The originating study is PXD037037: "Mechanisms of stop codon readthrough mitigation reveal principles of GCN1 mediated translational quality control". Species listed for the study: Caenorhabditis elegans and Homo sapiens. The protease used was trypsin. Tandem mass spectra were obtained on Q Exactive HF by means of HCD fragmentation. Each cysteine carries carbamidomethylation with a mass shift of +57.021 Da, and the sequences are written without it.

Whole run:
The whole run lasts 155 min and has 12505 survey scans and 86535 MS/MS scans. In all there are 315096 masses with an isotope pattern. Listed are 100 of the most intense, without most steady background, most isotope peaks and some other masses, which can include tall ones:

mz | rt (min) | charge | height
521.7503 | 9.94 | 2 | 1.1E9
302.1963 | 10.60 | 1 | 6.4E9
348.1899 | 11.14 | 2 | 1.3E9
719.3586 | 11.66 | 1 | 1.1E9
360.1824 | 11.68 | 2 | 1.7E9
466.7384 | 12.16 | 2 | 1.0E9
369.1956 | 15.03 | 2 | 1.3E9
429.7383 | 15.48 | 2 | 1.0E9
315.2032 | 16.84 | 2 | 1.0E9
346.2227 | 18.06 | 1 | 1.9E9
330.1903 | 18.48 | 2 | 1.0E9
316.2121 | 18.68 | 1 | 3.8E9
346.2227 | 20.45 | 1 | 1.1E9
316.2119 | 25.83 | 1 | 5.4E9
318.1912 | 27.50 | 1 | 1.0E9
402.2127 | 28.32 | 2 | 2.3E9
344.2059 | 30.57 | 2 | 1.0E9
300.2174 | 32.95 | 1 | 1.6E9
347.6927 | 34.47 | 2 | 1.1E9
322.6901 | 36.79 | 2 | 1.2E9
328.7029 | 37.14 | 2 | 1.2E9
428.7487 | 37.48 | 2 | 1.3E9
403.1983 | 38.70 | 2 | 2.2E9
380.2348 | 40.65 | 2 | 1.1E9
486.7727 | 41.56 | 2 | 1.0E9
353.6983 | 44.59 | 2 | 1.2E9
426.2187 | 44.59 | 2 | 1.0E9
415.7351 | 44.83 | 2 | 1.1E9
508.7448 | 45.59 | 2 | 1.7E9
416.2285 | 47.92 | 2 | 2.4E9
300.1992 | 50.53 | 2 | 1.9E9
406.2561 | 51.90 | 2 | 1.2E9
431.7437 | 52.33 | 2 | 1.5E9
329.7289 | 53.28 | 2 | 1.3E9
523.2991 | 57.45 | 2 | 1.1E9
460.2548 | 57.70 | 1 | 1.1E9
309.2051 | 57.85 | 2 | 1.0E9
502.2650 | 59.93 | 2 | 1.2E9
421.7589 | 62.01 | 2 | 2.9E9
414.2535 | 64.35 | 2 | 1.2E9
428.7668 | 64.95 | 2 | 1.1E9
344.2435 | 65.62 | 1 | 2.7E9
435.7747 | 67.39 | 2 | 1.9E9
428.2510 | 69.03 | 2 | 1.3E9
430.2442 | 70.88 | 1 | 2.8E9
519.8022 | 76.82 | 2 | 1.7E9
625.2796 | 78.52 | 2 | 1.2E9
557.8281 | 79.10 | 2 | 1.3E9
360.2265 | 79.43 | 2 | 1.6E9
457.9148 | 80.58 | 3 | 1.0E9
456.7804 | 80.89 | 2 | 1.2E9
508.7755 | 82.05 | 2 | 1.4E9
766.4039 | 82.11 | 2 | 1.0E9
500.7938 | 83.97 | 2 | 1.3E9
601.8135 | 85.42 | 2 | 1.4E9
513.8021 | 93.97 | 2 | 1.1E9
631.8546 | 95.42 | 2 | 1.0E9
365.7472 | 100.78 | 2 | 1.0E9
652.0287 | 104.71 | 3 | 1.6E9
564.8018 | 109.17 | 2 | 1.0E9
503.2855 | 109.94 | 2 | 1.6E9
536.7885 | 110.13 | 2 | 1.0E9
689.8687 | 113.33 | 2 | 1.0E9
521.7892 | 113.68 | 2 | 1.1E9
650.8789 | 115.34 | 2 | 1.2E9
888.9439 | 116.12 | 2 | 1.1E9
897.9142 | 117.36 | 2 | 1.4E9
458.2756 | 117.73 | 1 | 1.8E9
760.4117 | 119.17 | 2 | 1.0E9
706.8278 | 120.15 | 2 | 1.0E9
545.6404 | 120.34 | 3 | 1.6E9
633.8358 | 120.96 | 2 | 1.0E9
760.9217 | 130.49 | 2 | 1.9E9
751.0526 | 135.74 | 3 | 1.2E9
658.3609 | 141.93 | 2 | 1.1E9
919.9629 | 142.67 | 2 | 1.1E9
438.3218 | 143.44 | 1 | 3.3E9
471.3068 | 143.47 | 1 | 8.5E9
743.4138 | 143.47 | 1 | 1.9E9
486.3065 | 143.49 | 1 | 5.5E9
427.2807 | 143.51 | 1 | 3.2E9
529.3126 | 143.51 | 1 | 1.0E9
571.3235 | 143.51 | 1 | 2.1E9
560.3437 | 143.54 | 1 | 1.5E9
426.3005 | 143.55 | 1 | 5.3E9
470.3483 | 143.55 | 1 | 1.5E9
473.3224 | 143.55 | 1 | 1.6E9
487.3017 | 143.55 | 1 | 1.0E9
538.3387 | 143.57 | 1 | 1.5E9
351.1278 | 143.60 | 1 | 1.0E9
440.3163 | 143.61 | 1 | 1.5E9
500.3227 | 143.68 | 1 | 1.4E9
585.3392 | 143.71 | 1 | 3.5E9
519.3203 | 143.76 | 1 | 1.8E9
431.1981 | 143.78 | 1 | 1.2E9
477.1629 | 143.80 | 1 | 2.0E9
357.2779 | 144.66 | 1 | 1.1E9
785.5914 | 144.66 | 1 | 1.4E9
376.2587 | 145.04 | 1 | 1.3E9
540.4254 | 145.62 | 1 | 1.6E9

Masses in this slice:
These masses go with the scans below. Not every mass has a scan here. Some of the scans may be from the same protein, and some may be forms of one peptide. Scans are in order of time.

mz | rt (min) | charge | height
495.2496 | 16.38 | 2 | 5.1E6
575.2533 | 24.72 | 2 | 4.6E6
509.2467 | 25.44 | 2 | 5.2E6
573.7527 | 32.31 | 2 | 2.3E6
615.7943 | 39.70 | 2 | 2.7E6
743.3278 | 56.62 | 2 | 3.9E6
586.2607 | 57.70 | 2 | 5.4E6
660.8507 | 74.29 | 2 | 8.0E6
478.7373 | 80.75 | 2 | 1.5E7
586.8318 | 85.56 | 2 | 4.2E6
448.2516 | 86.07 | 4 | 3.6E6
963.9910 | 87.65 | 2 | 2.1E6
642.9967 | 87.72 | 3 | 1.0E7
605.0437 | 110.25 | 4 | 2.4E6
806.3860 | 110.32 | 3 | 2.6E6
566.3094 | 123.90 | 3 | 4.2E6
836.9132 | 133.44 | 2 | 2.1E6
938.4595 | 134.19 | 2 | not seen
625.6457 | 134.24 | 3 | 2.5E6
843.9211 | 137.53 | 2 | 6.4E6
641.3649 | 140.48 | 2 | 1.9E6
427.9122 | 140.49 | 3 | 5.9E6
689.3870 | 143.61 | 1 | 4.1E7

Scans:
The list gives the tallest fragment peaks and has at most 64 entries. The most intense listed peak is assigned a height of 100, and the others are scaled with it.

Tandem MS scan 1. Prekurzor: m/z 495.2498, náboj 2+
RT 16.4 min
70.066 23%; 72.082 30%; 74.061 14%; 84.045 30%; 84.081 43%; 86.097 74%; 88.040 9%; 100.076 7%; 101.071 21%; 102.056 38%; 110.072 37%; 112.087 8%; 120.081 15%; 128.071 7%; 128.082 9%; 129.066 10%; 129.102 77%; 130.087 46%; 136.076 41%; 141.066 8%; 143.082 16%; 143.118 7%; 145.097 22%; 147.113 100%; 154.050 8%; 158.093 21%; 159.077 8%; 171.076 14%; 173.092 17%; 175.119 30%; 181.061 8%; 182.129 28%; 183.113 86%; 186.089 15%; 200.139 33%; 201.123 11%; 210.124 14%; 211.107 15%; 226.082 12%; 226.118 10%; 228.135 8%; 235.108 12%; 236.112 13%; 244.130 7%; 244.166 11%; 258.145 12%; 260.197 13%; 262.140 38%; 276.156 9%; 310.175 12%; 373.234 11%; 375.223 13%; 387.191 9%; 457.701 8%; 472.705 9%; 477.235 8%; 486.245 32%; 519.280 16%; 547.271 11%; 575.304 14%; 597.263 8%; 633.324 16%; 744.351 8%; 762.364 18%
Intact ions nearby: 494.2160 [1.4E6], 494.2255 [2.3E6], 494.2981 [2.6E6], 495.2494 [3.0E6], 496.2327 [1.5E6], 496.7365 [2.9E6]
Identified fragments: 147.11 (y1), 262.14 (y2), 375.22 (y3), 519.28 (y5), 633.32 (y6), 762.36 (y7), 228.14 (b2), 129.10 (y1-H2O), 130.09 (y1-NH3), 244.13 (y2-H2O), 744.35 (y7-H2O), 210.12 (b2-H2O), 211.11 (b2-NH3), 597.26 (b6-H2O), 101.07 (a1), 200.14 (a2), 486.25 (precursor-H2O++), 258.15 (int. GSL), 72.08 (V immonium), 84.05 (E-H2O immonium), 84.08 (K-NH3 immonium), 86.10 (L/I immonium), 88.04 (D immonium), 102.06 (E immonium)
Peptide candidates:
1. QVENGSLDK | firm
Protein: Glycine cleavage system P protein (gldc-1, Q21962)

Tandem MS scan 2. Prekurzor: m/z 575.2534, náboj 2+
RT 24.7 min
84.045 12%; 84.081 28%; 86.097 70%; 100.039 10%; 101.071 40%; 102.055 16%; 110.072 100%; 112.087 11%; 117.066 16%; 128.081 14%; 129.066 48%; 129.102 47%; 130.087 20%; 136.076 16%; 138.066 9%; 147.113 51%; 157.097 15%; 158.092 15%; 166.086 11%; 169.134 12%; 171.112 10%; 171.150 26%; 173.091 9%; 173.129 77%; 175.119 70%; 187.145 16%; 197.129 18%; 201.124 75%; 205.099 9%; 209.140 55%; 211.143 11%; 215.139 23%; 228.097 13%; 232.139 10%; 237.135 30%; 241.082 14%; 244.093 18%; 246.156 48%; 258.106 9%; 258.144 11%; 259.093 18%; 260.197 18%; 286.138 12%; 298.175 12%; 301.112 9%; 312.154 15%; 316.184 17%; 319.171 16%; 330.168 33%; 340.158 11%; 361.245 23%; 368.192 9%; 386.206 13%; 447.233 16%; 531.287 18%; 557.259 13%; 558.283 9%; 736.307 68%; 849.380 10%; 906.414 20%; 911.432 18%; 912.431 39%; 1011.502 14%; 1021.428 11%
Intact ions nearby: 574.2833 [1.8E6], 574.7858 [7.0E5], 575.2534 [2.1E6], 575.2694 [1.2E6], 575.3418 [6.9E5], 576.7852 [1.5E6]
Identified fragments: 175.12 (y1), 232.14 (y2), 319.17 (y3), 447.23 (y4), 736.31 (y6), 849.38 (y7), 906.41 (y8), 1021.43 (y9), 129.07 (b2), 244.09 (b3), 301.11 (b4), 158.09 (y1-NH3), 101.07 (a2), 286.14 (int. DGL), 84.05 (Q-NH3 immonium), 86.10 (L/I immonium), 112.09 (R-NH3 immonium)
Peptide candidates:
1. GADGLCQ[Deamidated]QSGR | good
Protein: Ig-like domain-containing protein (igcm-3, A7LPD6)

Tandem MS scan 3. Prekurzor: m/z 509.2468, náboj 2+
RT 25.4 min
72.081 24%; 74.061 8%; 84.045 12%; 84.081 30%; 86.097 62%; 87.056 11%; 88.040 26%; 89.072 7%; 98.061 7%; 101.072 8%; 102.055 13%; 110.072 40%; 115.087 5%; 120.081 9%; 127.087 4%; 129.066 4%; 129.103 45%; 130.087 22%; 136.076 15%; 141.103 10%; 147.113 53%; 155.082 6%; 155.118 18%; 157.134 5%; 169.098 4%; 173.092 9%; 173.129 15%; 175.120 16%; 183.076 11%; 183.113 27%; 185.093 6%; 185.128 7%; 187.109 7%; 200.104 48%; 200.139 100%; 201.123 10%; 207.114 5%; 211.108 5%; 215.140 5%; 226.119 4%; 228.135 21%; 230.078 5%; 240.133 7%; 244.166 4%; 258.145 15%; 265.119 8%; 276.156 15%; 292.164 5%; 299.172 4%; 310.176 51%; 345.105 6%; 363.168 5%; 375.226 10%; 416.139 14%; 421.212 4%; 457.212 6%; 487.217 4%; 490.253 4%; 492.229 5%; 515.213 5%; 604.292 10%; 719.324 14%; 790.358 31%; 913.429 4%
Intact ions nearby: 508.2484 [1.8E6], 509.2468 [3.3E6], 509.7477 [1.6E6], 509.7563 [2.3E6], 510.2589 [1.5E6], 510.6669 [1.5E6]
Identified fragments: 147.11 (y1), 276.16 (y2), 375.23 (y3), 490.25 (y4), 604.29 (y5), 719.32 (y6), 790.36 (y7), 228.14 (b2), 299.17 (b3), 129.10 (y1-H2O), 130.09 (y1-NH3), 258.15 (y2-H2O), 211.11 (b2-NH3), 87.06 (a1), 200.14 (a2), 157.13 (int. LA-CO), 185.13 (int. LA), 230.08 (int. DN), 345.11 (int. DND), 416.14 (int. ADND), 72.08 (V immonium), 84.05 (E-H2O immonium), 84.08 (K-NH3 immonium), 86.10 (L/I immonium), 88.04 (D immonium), 102.06 (E immonium)
Peptide candidates:
1. NLADNDVEK | firm
Protein: Nematode polyprotein allergen related, post-translationnally cleaved, the diverse 14.5 kDa cleavage products bind lipids and retinol (164.6 kD) (Npa-1) (npa-1, G5EF32)

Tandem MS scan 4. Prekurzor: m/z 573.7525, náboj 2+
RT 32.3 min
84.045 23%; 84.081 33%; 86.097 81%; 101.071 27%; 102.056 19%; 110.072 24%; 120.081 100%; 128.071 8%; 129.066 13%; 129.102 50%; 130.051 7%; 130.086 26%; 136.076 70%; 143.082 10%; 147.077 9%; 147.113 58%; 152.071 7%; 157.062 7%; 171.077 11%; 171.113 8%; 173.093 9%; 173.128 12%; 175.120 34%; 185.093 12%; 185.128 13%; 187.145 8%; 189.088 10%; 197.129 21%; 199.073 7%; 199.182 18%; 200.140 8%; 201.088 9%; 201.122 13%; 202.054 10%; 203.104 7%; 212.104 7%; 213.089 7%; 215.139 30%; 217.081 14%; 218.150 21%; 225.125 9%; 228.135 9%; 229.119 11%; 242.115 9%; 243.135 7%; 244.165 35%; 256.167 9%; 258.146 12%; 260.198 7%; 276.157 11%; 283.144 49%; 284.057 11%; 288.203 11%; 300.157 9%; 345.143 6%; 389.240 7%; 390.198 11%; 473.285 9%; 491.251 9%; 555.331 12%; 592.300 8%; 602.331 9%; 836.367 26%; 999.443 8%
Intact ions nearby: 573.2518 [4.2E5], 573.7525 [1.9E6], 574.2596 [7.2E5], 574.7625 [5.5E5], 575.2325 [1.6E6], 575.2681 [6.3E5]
Identified fragments: 147.11 (y1), 218.15 (y2), 390.20 (y4), 491.25 (y5), 592.30 (y6), 836.37 (y8), 999.44 (y9), 129.10 (y1-H2O), 130.09 (y1-NH3), 200.14 (y2-H2O), 201.12 (y2-NH3), 283.14 (a2), 345.14 (int. TGDA), 84.05 (E-H2O immonium), 84.08 (K-NH3 immonium), 102.06 (E immonium), 120.08 (F immonium), 136.08 (Y immonium)
Peptide candidates:
1. FYDETTGDAK | firm
Protein: Nematode polyprotein allergen related, post-translationnally cleaved, the diverse 14.5 kDa cleavage products bind lipids and retinol (164.6 kD) (Npa-1) (npa-1, G5EF32)

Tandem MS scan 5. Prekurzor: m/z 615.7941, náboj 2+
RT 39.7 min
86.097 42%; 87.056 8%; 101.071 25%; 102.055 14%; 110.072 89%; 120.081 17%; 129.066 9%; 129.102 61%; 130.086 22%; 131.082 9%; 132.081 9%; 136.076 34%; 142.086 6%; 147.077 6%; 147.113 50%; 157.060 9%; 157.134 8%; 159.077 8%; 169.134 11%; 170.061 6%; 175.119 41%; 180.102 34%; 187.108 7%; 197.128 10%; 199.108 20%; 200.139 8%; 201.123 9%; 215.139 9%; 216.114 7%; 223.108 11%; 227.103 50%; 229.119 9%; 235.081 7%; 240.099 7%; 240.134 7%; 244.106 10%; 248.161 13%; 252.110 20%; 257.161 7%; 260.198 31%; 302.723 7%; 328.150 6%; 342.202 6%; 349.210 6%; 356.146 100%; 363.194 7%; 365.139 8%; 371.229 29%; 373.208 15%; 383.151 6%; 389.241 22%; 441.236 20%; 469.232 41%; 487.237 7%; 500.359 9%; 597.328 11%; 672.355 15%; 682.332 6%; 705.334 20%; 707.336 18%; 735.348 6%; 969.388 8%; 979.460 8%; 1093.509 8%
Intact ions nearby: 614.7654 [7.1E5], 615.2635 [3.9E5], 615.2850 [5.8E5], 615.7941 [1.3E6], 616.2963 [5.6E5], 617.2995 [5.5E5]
Identified fragments: 147.11 (y1), 248.16 (y2), 349.21 (y3), 735.35 (y7), 1093.51 (y10), 252.11 (b2), 383.15 (b3), 129.10 (y1-H2O), 130.09 (y1-NH3), 235.08 (b2-NH3), 365.14 (b3-H2O), 86.10 (L/I immonium), 87.06 (N immonium), 110.07 (H immonium)
Peptide candidates:
1. HNMIGDVDTTK | firm
Protein: Lipase_3 domain-containing protein (CELE_W06B4.1, Q23196)

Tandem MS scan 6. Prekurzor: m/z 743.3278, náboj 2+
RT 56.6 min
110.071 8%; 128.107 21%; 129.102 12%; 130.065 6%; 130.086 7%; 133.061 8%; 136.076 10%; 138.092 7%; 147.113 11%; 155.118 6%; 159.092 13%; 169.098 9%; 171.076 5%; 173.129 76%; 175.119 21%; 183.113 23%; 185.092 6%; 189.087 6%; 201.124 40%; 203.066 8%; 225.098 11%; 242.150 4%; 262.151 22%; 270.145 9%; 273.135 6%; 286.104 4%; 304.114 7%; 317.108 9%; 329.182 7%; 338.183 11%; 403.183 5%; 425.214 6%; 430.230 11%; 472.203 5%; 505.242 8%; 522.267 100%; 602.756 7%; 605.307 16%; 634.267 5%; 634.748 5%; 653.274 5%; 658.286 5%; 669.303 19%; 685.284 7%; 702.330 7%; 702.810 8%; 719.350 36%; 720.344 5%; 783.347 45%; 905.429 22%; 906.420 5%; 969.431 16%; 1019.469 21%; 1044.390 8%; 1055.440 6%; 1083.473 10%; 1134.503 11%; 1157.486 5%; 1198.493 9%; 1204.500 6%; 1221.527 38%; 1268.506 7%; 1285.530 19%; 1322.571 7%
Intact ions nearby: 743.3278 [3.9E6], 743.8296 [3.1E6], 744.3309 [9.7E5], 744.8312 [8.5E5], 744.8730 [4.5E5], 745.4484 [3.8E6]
Identified fragments: 175.12 (y1), 262.15 (y2), 425.21 (y3), 522.27 (y4), 669.30 (y5), 783.35 (y6), 969.43 (y7), 1083.47 (y8), 1198.49 (y9), 1285.53 (y10), 201.12 (b2), 403.18 (b4), 505.24 (y4-NH3), 605.31 (y5-CH4SO), 719.35 (y6-CH4SO), 905.43 (y7-CH4SO), 1019.47 (y8-CH4SO), 1134.50 (y9-CH4SO), 1221.53 (y10-CH4SO), 1268.51 (y10-NH3), 634.27 (y10-H2O++), 1322.57 (y11-CH4SO), 183.11 (b2-H2O), 270.15 (b3-H2O), 173.13 (a2), 171.08 (int. TS-H2O), 189.09 (int. TS), 203.07 (int. SD), 286.10 (int. TSD-H2O), 304.11 (int. TSD), 317.11 (int. SDN), 136.08 (Y immonium), 159.09 (W immonium)
Peptide candidates:
1. VTSDNWNM[Oxidation]PYSR | firm
Protein: Glycine cleavage system P protein (gldc-1, Q21962)

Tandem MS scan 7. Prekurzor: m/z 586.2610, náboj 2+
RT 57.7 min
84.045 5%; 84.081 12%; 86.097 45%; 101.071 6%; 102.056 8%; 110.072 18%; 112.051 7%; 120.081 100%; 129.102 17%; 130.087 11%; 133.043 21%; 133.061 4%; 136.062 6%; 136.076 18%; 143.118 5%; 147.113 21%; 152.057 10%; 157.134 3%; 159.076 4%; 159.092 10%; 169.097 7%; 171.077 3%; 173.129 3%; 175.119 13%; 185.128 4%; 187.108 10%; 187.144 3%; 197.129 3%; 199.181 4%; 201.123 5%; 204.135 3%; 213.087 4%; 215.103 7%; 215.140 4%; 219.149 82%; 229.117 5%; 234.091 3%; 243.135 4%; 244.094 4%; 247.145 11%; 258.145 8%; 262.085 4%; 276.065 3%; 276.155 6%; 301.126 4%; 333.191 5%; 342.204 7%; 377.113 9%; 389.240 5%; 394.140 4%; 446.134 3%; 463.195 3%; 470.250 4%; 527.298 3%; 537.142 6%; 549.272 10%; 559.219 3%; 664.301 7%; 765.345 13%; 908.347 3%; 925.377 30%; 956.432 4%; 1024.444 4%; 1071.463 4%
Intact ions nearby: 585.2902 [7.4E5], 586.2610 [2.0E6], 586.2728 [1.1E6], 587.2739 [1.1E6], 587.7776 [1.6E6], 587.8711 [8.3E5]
Identified fragments: 147.11 (y1), 276.16 (y2), 389.24 (y3), 549.27 (y4), 664.30 (y5), 765.35 (y6), 925.38 (y7), 463.20 (y7++), 1024.44 (y8), 247.15 (b2), 129.10 (y1-H2O), 130.09 (y1-NH3), 258.15 (y2-H2O), 908.35 (y7-NH3), 219.15 (a2), 215.14 (int. LE-CO), 234.09 (int. CT-CO), 243.14 (int. LE), 262.09 (int. CT), 276.07 (int. DC), 377.11 (int. CTD), 537.14 (int. CTDC), 84.05 (E-H2O immonium), 84.08 (K-NH3 immonium), 86.10 (L/I immonium), 102.06 (E immonium), 120.08 (F immonium), 133.04 (C(cam) immonium)
Peptide candidates:
1. FVCTDCLEK | firm
Protein: Ig-like domain-containing protein (igcm-3, A7LPD6)

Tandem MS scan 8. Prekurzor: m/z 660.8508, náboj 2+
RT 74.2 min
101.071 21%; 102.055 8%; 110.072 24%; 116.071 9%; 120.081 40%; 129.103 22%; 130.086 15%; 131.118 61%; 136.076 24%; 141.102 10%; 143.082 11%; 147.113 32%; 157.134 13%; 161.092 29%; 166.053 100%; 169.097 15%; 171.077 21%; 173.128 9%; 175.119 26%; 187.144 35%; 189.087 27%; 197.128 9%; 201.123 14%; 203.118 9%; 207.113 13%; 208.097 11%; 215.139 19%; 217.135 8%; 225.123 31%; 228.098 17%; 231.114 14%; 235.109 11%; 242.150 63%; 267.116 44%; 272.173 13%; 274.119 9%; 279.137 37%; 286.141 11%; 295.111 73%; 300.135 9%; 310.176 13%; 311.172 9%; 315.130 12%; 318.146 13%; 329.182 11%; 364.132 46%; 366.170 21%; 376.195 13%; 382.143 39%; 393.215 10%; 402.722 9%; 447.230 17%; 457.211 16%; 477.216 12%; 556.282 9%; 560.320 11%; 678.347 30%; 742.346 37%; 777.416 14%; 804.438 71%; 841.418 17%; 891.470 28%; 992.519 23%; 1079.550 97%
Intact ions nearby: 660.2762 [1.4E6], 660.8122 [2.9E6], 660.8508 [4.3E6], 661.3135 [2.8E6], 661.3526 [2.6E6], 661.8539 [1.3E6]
Identified fragments: 175.12 (y1), 376.20 (y3), 447.23 (y4), 560.32 (y5), 804.44 (y7), 402.72 (y7++), 891.47 (y8), 992.52 (y9), 1079.55 (y10), 242.15 (b2), 329.18 (b3), 225.12 (b2-NH3), 311.17 (b3-H2O), 286.14 (int. TSP), 101.07 (Q immonium), 120.08 (F immonium)
Peptide candidates:
1. LQSTSPFLASNR | firm
Protein: Ig-like domain-containing protein (igcm-3, A7LPD6)

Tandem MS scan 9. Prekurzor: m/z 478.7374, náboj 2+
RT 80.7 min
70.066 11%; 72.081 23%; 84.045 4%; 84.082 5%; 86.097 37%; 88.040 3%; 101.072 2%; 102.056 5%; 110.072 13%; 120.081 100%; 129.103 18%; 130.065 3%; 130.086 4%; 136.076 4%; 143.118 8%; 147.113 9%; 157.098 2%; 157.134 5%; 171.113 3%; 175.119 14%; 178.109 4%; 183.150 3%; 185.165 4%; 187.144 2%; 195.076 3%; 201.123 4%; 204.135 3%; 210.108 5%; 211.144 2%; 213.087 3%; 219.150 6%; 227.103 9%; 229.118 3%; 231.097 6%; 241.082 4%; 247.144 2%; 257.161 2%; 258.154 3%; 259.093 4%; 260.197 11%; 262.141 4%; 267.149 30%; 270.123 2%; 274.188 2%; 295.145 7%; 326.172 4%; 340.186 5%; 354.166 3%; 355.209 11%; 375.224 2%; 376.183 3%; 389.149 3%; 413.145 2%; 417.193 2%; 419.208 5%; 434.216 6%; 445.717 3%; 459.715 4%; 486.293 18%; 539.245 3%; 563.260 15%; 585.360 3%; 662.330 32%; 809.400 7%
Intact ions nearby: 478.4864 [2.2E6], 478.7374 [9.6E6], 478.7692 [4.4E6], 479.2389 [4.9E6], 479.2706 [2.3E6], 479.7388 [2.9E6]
Identified fragments: 175.12 (y1), 274.19 (y2), 434.22 (y3), 563.26 (y4), 662.33 (y5), 809.40 (y6), 295.15 (b2), 257.16 (y2-NH3), 417.19 (y3-NH3), 267.15 (a2), 201.12 (int. VE-CO), 219.15 (int. FV-CO), 229.12 (int. VE), 247.14 (int. FV), 389.15 (int. VEC), 72.08 (V immonium), 84.05 (E-H2O immonium), 102.06 (E immonium), 120.08 (F immonium)
Peptide candidates:
1. FFVECVR | firm
Protein: Ig-like domain-containing protein (igcm-3, A7LPD6)

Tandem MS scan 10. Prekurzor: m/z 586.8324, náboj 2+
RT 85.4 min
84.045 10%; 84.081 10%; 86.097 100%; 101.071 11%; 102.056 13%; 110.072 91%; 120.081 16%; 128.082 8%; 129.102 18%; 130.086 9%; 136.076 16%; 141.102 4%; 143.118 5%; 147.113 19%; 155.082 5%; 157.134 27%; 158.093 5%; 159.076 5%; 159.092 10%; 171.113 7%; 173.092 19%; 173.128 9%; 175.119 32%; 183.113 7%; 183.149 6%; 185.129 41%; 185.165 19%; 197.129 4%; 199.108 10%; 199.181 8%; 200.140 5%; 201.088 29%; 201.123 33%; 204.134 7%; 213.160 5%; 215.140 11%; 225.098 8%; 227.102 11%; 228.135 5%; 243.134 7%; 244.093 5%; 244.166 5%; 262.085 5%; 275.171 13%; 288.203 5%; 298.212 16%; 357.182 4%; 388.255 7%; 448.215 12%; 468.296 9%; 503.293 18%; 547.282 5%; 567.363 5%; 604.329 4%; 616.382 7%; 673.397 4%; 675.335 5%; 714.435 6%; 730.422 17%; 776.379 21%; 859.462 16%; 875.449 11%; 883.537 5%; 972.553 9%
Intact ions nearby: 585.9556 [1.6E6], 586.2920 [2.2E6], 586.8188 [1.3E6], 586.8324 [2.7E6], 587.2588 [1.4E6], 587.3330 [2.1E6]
Identified fragments: 147.11 (y1), 204.13 (y2), 275.17 (y3), 388.26 (y4), 604.33 (y6), 776.38 (y8), 875.45 (y9), 185.13 (b2), 298.21 (b3), 129.10 (y1-H2O), 130.09 (y1-NH3), 157.13 (a2), 84.05 (E-H2O immonium), 84.08 (K-NH3 immonium), 86.10 (L/I immonium), 102.06 (E immonium)
Peptide candidates:
1. ALLVGDSEIAGK | firm
Protein: NADAR domain-containing protein (CELE_T24A6.7, O61936)
Probably mixed in: AELENLSQLR (2+, m/z 586.82): 175.12 (y1), 201.09 (b2), 288.20 (y2), 503.29 (y4), 616.38 (y5), 730.42 (y6), 859.46 (y7), 972.55 (y8)

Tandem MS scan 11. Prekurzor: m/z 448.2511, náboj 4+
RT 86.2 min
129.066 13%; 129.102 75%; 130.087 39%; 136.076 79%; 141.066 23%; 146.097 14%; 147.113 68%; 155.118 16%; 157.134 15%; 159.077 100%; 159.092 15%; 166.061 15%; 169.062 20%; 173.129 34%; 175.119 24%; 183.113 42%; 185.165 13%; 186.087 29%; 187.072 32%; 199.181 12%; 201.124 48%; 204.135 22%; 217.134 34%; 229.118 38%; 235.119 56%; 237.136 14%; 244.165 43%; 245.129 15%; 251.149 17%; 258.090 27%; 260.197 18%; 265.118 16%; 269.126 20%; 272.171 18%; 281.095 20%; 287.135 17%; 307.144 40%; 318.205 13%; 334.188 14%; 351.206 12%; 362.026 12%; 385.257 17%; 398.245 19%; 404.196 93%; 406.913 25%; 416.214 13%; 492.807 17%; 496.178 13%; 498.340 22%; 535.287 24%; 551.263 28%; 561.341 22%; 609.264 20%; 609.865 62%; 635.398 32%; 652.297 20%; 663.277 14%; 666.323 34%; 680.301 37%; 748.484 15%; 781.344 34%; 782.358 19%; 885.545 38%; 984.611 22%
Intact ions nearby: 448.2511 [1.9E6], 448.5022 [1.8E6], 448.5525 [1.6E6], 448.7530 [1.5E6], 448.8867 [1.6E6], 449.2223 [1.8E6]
Identified fragments: 175.12 (y1), 272.17 (y2), 385.26 (y3), 498.34 (y4), 635.40 (y5), 318.21 (y5++), 748.48 (y6), 885.55 (y7), 984.61 (y8), 492.81 (y8++), 561.34 (y9++), 609.87 (y10++), 406.91 (y10+++), 187.07 (b2), 169.06 (b2-H2O), 652.30 (b7-NH3), 159.08 (a2), 269.13 (int. GQT-H2O), 287.14 (int. GQT), 334.19 (int. VPH)
Peptide candidates:
1. DAGQTVPHVHIHILPR | firm
Protein: Nitrilase and fragile histidine triad fusion protein NitFhit (nft-1, O76463)

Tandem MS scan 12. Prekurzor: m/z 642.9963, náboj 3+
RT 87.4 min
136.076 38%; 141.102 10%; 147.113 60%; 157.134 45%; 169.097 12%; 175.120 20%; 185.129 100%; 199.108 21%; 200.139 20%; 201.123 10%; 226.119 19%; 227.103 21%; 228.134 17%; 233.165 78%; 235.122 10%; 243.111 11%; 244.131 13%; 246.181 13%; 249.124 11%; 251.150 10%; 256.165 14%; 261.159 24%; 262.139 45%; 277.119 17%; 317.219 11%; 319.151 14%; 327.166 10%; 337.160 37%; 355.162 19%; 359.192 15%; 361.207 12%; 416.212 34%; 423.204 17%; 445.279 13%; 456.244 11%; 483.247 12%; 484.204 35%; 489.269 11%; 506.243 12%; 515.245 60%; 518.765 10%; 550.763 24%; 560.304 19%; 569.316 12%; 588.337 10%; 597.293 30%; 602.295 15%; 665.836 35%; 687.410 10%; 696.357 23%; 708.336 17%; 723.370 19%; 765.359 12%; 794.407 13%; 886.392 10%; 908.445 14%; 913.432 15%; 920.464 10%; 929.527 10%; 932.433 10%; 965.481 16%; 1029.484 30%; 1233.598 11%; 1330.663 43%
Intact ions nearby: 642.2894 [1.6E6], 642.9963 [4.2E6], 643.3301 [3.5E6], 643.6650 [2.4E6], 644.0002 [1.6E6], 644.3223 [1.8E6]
Identified fragments: 147.11 (y1), 246.18 (y2), 317.22 (y3), 445.28 (y4), 560.30 (y5), 723.37 (y6), 794.41 (y7), 908.45 (y8), 1330.66 (y12), 665.84 (y12++), 261.16 (b2), 920.46 (b8), 233.17 (a2), 337.16 (int. AQH), 136.08 (Y immonium)
Peptide candidates:
1. LFAQHPPEVNAYDQAVK | firm
Protein: Ig-like domain-containing protein (igcm-3, A7LPD6)

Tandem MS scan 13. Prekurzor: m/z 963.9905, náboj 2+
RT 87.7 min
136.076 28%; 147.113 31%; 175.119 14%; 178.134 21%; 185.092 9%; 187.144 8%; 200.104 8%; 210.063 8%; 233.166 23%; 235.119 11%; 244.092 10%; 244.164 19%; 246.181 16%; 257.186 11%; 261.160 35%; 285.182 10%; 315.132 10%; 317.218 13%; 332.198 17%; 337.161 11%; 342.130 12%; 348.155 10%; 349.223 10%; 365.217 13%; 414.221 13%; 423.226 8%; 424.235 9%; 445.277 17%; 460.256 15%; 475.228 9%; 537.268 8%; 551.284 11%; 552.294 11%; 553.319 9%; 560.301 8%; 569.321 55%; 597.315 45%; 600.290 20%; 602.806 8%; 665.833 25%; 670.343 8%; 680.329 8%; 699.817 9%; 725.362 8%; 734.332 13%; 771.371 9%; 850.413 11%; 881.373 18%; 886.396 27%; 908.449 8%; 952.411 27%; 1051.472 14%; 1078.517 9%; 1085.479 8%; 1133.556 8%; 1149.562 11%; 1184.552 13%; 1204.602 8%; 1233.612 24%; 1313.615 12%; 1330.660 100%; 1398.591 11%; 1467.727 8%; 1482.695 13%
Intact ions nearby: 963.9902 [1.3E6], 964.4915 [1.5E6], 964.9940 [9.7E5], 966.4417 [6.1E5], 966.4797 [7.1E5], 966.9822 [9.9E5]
Same neutral mass as scan 12, at another charge and at about the same time. The peaks in common include scan 12's y1, y2, y3, y4, y5, y8, y12 and y12++.
Identified fragments: 147.11 (y1), 246.18 (y2), 317.22 (y3), 445.28 (y4), 560.30 (y5), 908.45 (y8), 1233.61 (y11), 1330.66 (y12), 665.83 (y12++), 1467.73 (y13), 261.16 (b2), 332.20 (b3), 460.26 (b4), 597.32 (b5), 1204.60 (b11), 602.81 (b11++), 1482.70 (b13), 725.36 (y13-H2O++), 233.17 (a2), 569.32 (a5), 200.10 (int. AQ), 235.12 (int. HP), 244.09 (int. DQ), 315.13 (int. DQA), 337.16 (int. AQH), 423.23 (int. PPEV), 537.27 (int. PPEVN), 136.08 (Y immonium)
Peptide candidates:
1. LFAQHPPEVNAYDQAVK | firm
Protein: Ig-like domain-containing protein (igcm-3, A7LPD6)

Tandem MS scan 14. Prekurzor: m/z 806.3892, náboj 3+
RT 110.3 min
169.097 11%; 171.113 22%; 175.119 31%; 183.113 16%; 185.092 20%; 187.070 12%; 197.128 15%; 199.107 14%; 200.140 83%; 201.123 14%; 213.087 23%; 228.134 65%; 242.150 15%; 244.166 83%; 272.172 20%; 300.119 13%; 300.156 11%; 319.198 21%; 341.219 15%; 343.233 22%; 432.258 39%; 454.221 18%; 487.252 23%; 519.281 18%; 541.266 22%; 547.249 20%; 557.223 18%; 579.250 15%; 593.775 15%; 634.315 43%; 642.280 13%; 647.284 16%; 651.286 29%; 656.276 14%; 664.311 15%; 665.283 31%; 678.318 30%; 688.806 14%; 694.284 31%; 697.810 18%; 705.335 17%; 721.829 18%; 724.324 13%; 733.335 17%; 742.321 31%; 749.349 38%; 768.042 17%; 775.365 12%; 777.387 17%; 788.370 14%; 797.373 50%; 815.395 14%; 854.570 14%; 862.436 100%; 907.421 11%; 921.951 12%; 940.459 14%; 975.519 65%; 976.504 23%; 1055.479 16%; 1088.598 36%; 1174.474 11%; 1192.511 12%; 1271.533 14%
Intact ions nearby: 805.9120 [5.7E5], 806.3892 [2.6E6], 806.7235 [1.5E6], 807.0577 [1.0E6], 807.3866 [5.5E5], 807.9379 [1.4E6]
Identified fragments: 175.12 (y1), 432.26 (y4), 634.32 (y6), 749.35 (y7), 862.44 (y8), 975.52 (y9), 1088.60 (y10), 768.04 (y21+++), 213.09 (b2), 300.12 (b3), 557.22 (b6), 694.28 (b7), 1192.51 (b11), 665.28 (b12++), 721.83 (b13++), 656.28 (b12-H2O++), 185.09 (a2), 579.25 (int. PSDAAH)
Peptide candidates:
1. DPSDAAHPWNTHLIIDSDGVTR | firm
Protein: Nitrilase and fragile histidine triad fusion protein NitFhit (nft-1, O76463)

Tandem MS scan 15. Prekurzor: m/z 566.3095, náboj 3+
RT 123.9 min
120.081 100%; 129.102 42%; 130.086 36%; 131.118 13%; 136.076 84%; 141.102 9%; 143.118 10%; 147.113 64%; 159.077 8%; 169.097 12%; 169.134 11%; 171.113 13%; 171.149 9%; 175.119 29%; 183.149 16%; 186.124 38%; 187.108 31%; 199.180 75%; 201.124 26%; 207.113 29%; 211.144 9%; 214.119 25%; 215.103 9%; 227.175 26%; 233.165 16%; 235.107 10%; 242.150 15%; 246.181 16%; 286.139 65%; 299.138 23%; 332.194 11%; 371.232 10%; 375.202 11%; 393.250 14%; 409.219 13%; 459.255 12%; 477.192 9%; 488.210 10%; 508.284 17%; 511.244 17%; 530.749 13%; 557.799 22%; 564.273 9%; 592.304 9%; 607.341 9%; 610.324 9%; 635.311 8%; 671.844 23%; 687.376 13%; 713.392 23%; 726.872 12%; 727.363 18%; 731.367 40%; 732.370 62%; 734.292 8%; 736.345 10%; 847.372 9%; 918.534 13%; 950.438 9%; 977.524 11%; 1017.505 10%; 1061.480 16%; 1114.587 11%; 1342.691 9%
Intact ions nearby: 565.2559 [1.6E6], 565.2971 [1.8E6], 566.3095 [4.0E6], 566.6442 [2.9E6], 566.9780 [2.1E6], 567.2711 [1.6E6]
Identified fragments: 147.11 (y1), 246.18 (y2), 393.25 (y3), 607.34 (y5), 977.52 (y8), 1114.59 (y9), 557.80 (y9++), 1342.69 (y11), 671.84 (y11++), 227.18 (b2), 129.10 (y1-H2O), 130.09 (y1-NH3), 726.87 (y12-H2O++), 727.36 (y12-NH3++), 199.18 (a2), 736.35 (int. PMHEQL), 120.08 (F immonium)
Peptide candidates:
1. ILQPMHEQLVDFVK | firm
Protein: RAP domain-containing protein (C54G4.9, Q18854)

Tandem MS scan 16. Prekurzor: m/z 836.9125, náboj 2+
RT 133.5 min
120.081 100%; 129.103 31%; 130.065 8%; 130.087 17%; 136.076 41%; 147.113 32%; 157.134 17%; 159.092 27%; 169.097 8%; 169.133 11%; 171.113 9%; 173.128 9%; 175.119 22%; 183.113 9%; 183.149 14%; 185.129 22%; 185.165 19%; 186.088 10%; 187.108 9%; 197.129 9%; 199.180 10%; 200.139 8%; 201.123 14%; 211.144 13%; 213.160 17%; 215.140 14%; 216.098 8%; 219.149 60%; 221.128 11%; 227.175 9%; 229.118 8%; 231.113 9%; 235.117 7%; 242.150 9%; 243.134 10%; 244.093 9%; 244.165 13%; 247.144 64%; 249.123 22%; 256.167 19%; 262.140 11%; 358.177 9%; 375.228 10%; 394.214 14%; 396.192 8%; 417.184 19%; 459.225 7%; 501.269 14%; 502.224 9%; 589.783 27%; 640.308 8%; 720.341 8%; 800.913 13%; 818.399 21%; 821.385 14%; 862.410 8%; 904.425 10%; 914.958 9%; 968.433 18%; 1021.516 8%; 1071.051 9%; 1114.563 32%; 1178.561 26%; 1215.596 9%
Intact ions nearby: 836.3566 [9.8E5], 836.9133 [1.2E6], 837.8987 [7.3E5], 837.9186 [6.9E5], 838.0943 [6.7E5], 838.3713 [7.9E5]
Identified fragments: 147.11 (y1), 262.14 (y2), 375.23 (y3), 720.34 (y6), 821.39 (y7), 968.43 (y8), 1178.56 (y10), 589.78 (y10++), 640.31 (y11++), 247.14 (b2), 394.21 (b3), 129.10 (y1-H2O), 130.09 (y1-NH3), 904.43 (y8-CH4SO), 1114.56 (y10-CH4SO), 219.15 (a2), 358.18 (int. PLM[Oxidation]), 396.19 (int. FFT), 459.23 (int. TPLM[Oxidation]), 120.08 (F immonium)
Peptide candidates:
1. VFFTPLM[Oxidation]TSEELDK | firm
Protein: Nematode polyprotein allergen related, post-translationnally cleaved, the diverse 14.5 kDa cleavage products bind lipids and retinol (164.6 kD) (Npa-1) (npa-1, G5EF32)

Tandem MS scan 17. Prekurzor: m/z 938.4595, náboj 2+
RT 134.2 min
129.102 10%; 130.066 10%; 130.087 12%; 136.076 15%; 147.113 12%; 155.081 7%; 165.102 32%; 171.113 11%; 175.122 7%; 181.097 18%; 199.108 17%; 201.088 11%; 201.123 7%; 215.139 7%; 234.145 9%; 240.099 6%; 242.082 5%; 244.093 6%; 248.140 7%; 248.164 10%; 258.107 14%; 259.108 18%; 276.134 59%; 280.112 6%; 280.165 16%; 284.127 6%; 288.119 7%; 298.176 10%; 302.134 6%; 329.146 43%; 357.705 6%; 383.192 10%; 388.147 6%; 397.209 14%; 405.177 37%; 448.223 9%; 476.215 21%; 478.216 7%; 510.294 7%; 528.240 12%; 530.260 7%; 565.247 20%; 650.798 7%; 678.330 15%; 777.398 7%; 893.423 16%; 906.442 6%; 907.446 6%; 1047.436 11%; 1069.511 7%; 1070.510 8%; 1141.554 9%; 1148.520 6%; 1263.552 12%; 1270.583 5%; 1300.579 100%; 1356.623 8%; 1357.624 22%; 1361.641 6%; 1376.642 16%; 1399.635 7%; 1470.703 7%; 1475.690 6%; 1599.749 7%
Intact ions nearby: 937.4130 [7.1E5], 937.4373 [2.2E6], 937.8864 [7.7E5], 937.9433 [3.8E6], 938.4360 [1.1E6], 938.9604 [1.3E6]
Identified fragments: 147.11 (y1), 893.42 (y8), 1361.64 (y12), 302.13 (b3), 129.10 (y1-H2O), 130.09 (y1-NH3), 284.13 (b3-H2O), 397.21 (b4-H2O)
Peptide candidates:
1. DVSLVHSMIPLGSCTMK selected as M+1 | fair
Protein: Glycine cleavage system P protein (gldc-1, Q21962), if the peptide is right

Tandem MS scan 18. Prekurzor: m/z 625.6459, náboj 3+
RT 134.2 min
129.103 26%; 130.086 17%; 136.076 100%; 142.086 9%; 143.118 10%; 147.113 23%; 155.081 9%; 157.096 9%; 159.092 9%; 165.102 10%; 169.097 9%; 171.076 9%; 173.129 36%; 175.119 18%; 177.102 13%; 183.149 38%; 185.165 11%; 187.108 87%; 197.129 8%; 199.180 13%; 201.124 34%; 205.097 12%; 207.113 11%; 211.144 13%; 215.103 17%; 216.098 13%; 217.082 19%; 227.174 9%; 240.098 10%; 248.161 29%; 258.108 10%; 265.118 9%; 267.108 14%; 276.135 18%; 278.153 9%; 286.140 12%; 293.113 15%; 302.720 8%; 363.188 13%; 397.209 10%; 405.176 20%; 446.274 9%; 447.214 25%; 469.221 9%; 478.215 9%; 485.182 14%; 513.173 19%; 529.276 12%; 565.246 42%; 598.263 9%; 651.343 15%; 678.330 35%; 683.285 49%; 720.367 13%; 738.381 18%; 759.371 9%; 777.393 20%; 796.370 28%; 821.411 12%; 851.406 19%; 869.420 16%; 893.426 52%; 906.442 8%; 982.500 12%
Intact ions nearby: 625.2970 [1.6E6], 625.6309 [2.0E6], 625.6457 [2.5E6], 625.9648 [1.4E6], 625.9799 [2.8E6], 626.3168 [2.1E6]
Identified fragments: 147.11 (y1), 278.15 (y2), 683.29 (y6), 796.37 (y7), 893.43 (y8), 447.21 (y8++), 215.10 (b2), 651.34 (b6), 738.38 (b7), 869.42 (b8), 982.50 (b9), 129.10 (y1-H2O), 130.09 (y1-NH3), 397.21 (b4-H2O), 720.37 (b7-H2O), 851.41 (b8-H2O), 187.11 (a2), 469.22 (int. HSMI)
Peptide candidates:
1. DVSLVHSMIPLGSCTMK | firm
Protein: Glycine cleavage system P protein (gldc-1, Q21962)
Probably mixed in: FQEISEAYEVLSDDTK (3+, m/z 625.30): 248.16 (y2), 276.14 (b2), 363.19 (y3), 405.18 (b3), 478.22 (y4), 565.25 (y5), 678.33 (y6), 906.44 (y8)

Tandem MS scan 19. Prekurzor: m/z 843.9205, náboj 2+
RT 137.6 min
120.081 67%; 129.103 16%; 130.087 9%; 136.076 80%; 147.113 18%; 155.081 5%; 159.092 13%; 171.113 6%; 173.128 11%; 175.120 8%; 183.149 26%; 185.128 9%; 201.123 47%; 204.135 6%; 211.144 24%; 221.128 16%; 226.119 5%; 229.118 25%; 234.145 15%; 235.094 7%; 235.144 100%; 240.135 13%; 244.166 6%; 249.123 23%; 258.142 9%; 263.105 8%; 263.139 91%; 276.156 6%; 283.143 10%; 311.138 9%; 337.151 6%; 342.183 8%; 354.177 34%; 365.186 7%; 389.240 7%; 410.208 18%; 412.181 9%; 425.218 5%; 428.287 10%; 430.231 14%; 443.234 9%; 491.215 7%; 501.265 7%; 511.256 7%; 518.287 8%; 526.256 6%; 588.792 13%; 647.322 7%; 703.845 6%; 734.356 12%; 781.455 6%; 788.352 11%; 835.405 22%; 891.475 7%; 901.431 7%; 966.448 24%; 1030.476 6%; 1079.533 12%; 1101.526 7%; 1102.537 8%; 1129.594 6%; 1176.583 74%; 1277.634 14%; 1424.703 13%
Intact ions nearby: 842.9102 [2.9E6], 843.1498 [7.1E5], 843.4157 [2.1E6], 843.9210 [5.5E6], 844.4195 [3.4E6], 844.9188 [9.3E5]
Identified fragments: 147.11 (y1), 276.16 (y2), 389.24 (y3), 518.29 (y4), 647.32 (y5), 734.36 (y6), 835.41 (y7), 966.45 (y8), 1079.53 (y9), 1176.58 (y10), 588.79 (y10++), 1277.63 (y11), 1424.70 (y12), 263.14 (b2), 410.21 (b3), 511.26 (b4), 129.10 (y1-H2O), 130.09 (y1-NH3), 258.14 (y2-H2O), 703.85 (y12-H2O++), 235.14 (a2), 183.15 (int. PL-CO), 211.14 (int. PL), 221.13 (int. FT-CO), 249.12 (int. FT), 283.14 (int. YF-CO), 311.14 (int. YF), 342.18 (int. PLM), 443.23 (int. TPLM), 120.08 (F immonium), 136.08 (Y immonium)
Peptide candidates:
1. VYFTPLMTSEELEK | firm
Protein: Nematode polyprotein allergen related, post-translationnally cleaved, the diverse 14.5 kDa cleavage products bind lipids and retinol (164.6 kD) (Npa-1) (npa-1, G5EF32)

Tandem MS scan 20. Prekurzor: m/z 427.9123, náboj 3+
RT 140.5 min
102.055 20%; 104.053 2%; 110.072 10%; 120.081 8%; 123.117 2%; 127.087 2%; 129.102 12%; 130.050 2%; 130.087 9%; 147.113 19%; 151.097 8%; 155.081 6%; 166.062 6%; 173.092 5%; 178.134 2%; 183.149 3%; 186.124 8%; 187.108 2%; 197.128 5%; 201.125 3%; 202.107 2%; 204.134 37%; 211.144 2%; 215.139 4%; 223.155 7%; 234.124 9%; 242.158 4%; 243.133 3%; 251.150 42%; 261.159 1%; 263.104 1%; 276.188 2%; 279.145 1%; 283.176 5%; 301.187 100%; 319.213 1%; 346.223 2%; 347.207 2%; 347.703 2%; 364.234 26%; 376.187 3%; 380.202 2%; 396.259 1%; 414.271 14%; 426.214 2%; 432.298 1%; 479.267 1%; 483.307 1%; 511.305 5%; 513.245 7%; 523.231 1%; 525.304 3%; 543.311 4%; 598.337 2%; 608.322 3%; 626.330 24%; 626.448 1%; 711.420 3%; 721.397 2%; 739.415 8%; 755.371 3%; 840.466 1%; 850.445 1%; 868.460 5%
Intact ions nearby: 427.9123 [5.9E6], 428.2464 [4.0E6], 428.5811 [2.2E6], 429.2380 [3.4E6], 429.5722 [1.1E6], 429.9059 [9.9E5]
Identified fragments: 147.11 (y1), 204.13 (y2), 301.19 (y3), 151.10 (y3++), 414.27 (y4), 543.31 (y5), 251.15 (b2), 364.23 (b3), 511.31 (b4), 626.33 (b5), 739.42 (b6), 868.46 (b7), 129.10 (y1-H2O), 130.09 (y1-NH3), 186.12 (y2-H2O), 187.11 (y2-NH3), 283.18 (y3-H2O), 396.26 (y4-H2O), 525.30 (y5-H2O), 346.22 (b3-H2O), 608.32 (b5-H2O), 721.40 (b6-H2O), 850.45 (b7-H2O), 223.16 (a2), 483.31 (a4), 598.34 (a5), 711.42 (a6), 840.47 (a7), 127.09 (int. PG-CO), 155.08 (int. PG), 183.15 (int. IP-CO), 211.14 (int. IP), 215.14 (int. LE-CO), 243.13 (int. LE), 261.16 (int. LF), 263.10 (int. FD), 376.19 (int. LFD), 513.25 (int. HLFD), 102.06 (E immonium), 110.07 (H immonium), 120.08 (F immonium)
Peptide candidates:
1. LHLFDLEIPGK | firm
Protein: Nitrilase and fragile histidine triad fusion protein NitFhit (nft-1, O76463)

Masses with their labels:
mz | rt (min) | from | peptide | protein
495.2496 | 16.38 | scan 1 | QVENGSLDK | gldc-1
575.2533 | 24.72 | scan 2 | GADGLCQ[Deamidated]QSGR | igcm-3
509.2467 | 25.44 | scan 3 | NLADNDVEK | npa-1
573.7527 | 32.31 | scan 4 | FYDETTGDAK | npa-1
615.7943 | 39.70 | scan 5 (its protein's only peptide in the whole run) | HNMIGDVDTTK | Lipase_3 domain-containing protein (Q23196) (rests on one peptide)
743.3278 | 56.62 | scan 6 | VTSDNWNM[Oxidation]PYSR | gldc-1
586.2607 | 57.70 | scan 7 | FVCTDCLEK | igcm-3
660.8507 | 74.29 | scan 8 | LQSTSPFLASNR | igcm-3
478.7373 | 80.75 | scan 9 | FFVECVR | igcm-3
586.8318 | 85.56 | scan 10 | ALLVGDSEIAGK | NADAR domain-containing protein (O61936)
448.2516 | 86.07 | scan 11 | DAGQTVPHVHIHILPR | nft-1
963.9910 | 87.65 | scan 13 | LFAQHPPEVNAYDQAVK | igcm-3
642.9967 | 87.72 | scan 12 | LFAQHPPEVNAYDQAVK | igcm-3
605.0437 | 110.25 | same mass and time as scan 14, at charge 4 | DPSDAAHPWNTHLIIDSDGVTR | nft-1
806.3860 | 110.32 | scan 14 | DPSDAAHPWNTHLIIDSDGVTR | nft-1
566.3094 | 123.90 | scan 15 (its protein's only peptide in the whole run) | ILQPMHEQLVDFVK | C54G4.9 (rests on one peptide)
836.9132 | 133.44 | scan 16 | VFFTPLM[Oxidation]TSEELDK | npa-1
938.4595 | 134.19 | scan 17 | DVSLVHSMIPLGSCTMK selected as M+1 (uncertain) | gldc-1, if the peptide is right
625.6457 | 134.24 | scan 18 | DVSLVHSMIPLGSCTMK | gldc-1
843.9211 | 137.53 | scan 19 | VYFTPLMTSEELEK | npa-1
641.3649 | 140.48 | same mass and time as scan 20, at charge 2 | LHLFDLEIPGK | nft-1
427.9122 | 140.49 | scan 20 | LHLFDLEIPGK | nft-1
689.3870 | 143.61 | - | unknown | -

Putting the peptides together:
- Scans 1, 6 and 18: 3 peptides of Glycine cleavage system P protein (gldc-1, Q21962). These scans cover residues 522-538, 904-912 and 927-938 of its 979 residues. Scan 17 may belong here too.
- Scans 2, 7, 8, 9, 12 and 13: 5 peptides of Ig-like domain-containing protein (igcm-3, A7LPD6). These scans cover residues 72-80, 166-183, 264-275 and 566-582 of its 591 residues.
- Scans 3, 4, 16 and 19: 4 peptides of Nematode polyprotein allergen related, post-translationnally cleaved, the diverse 14.5 kDa cleavage products bind lipids and retinol (164.6 kD) (Npa-1) (npa-1, G5EF32). These scans cover residues 102-110, 334-347, 706-719 and 1335-1344 of its 1440 residues.
- Scans 11, 14 and 20: 3 peptides of Nitrilase and fragile histidine triad fusion protein NitFhit (nft-1, O76463). These scans cover residues 101-122, 128-138 and 383-398 of its 440 residues.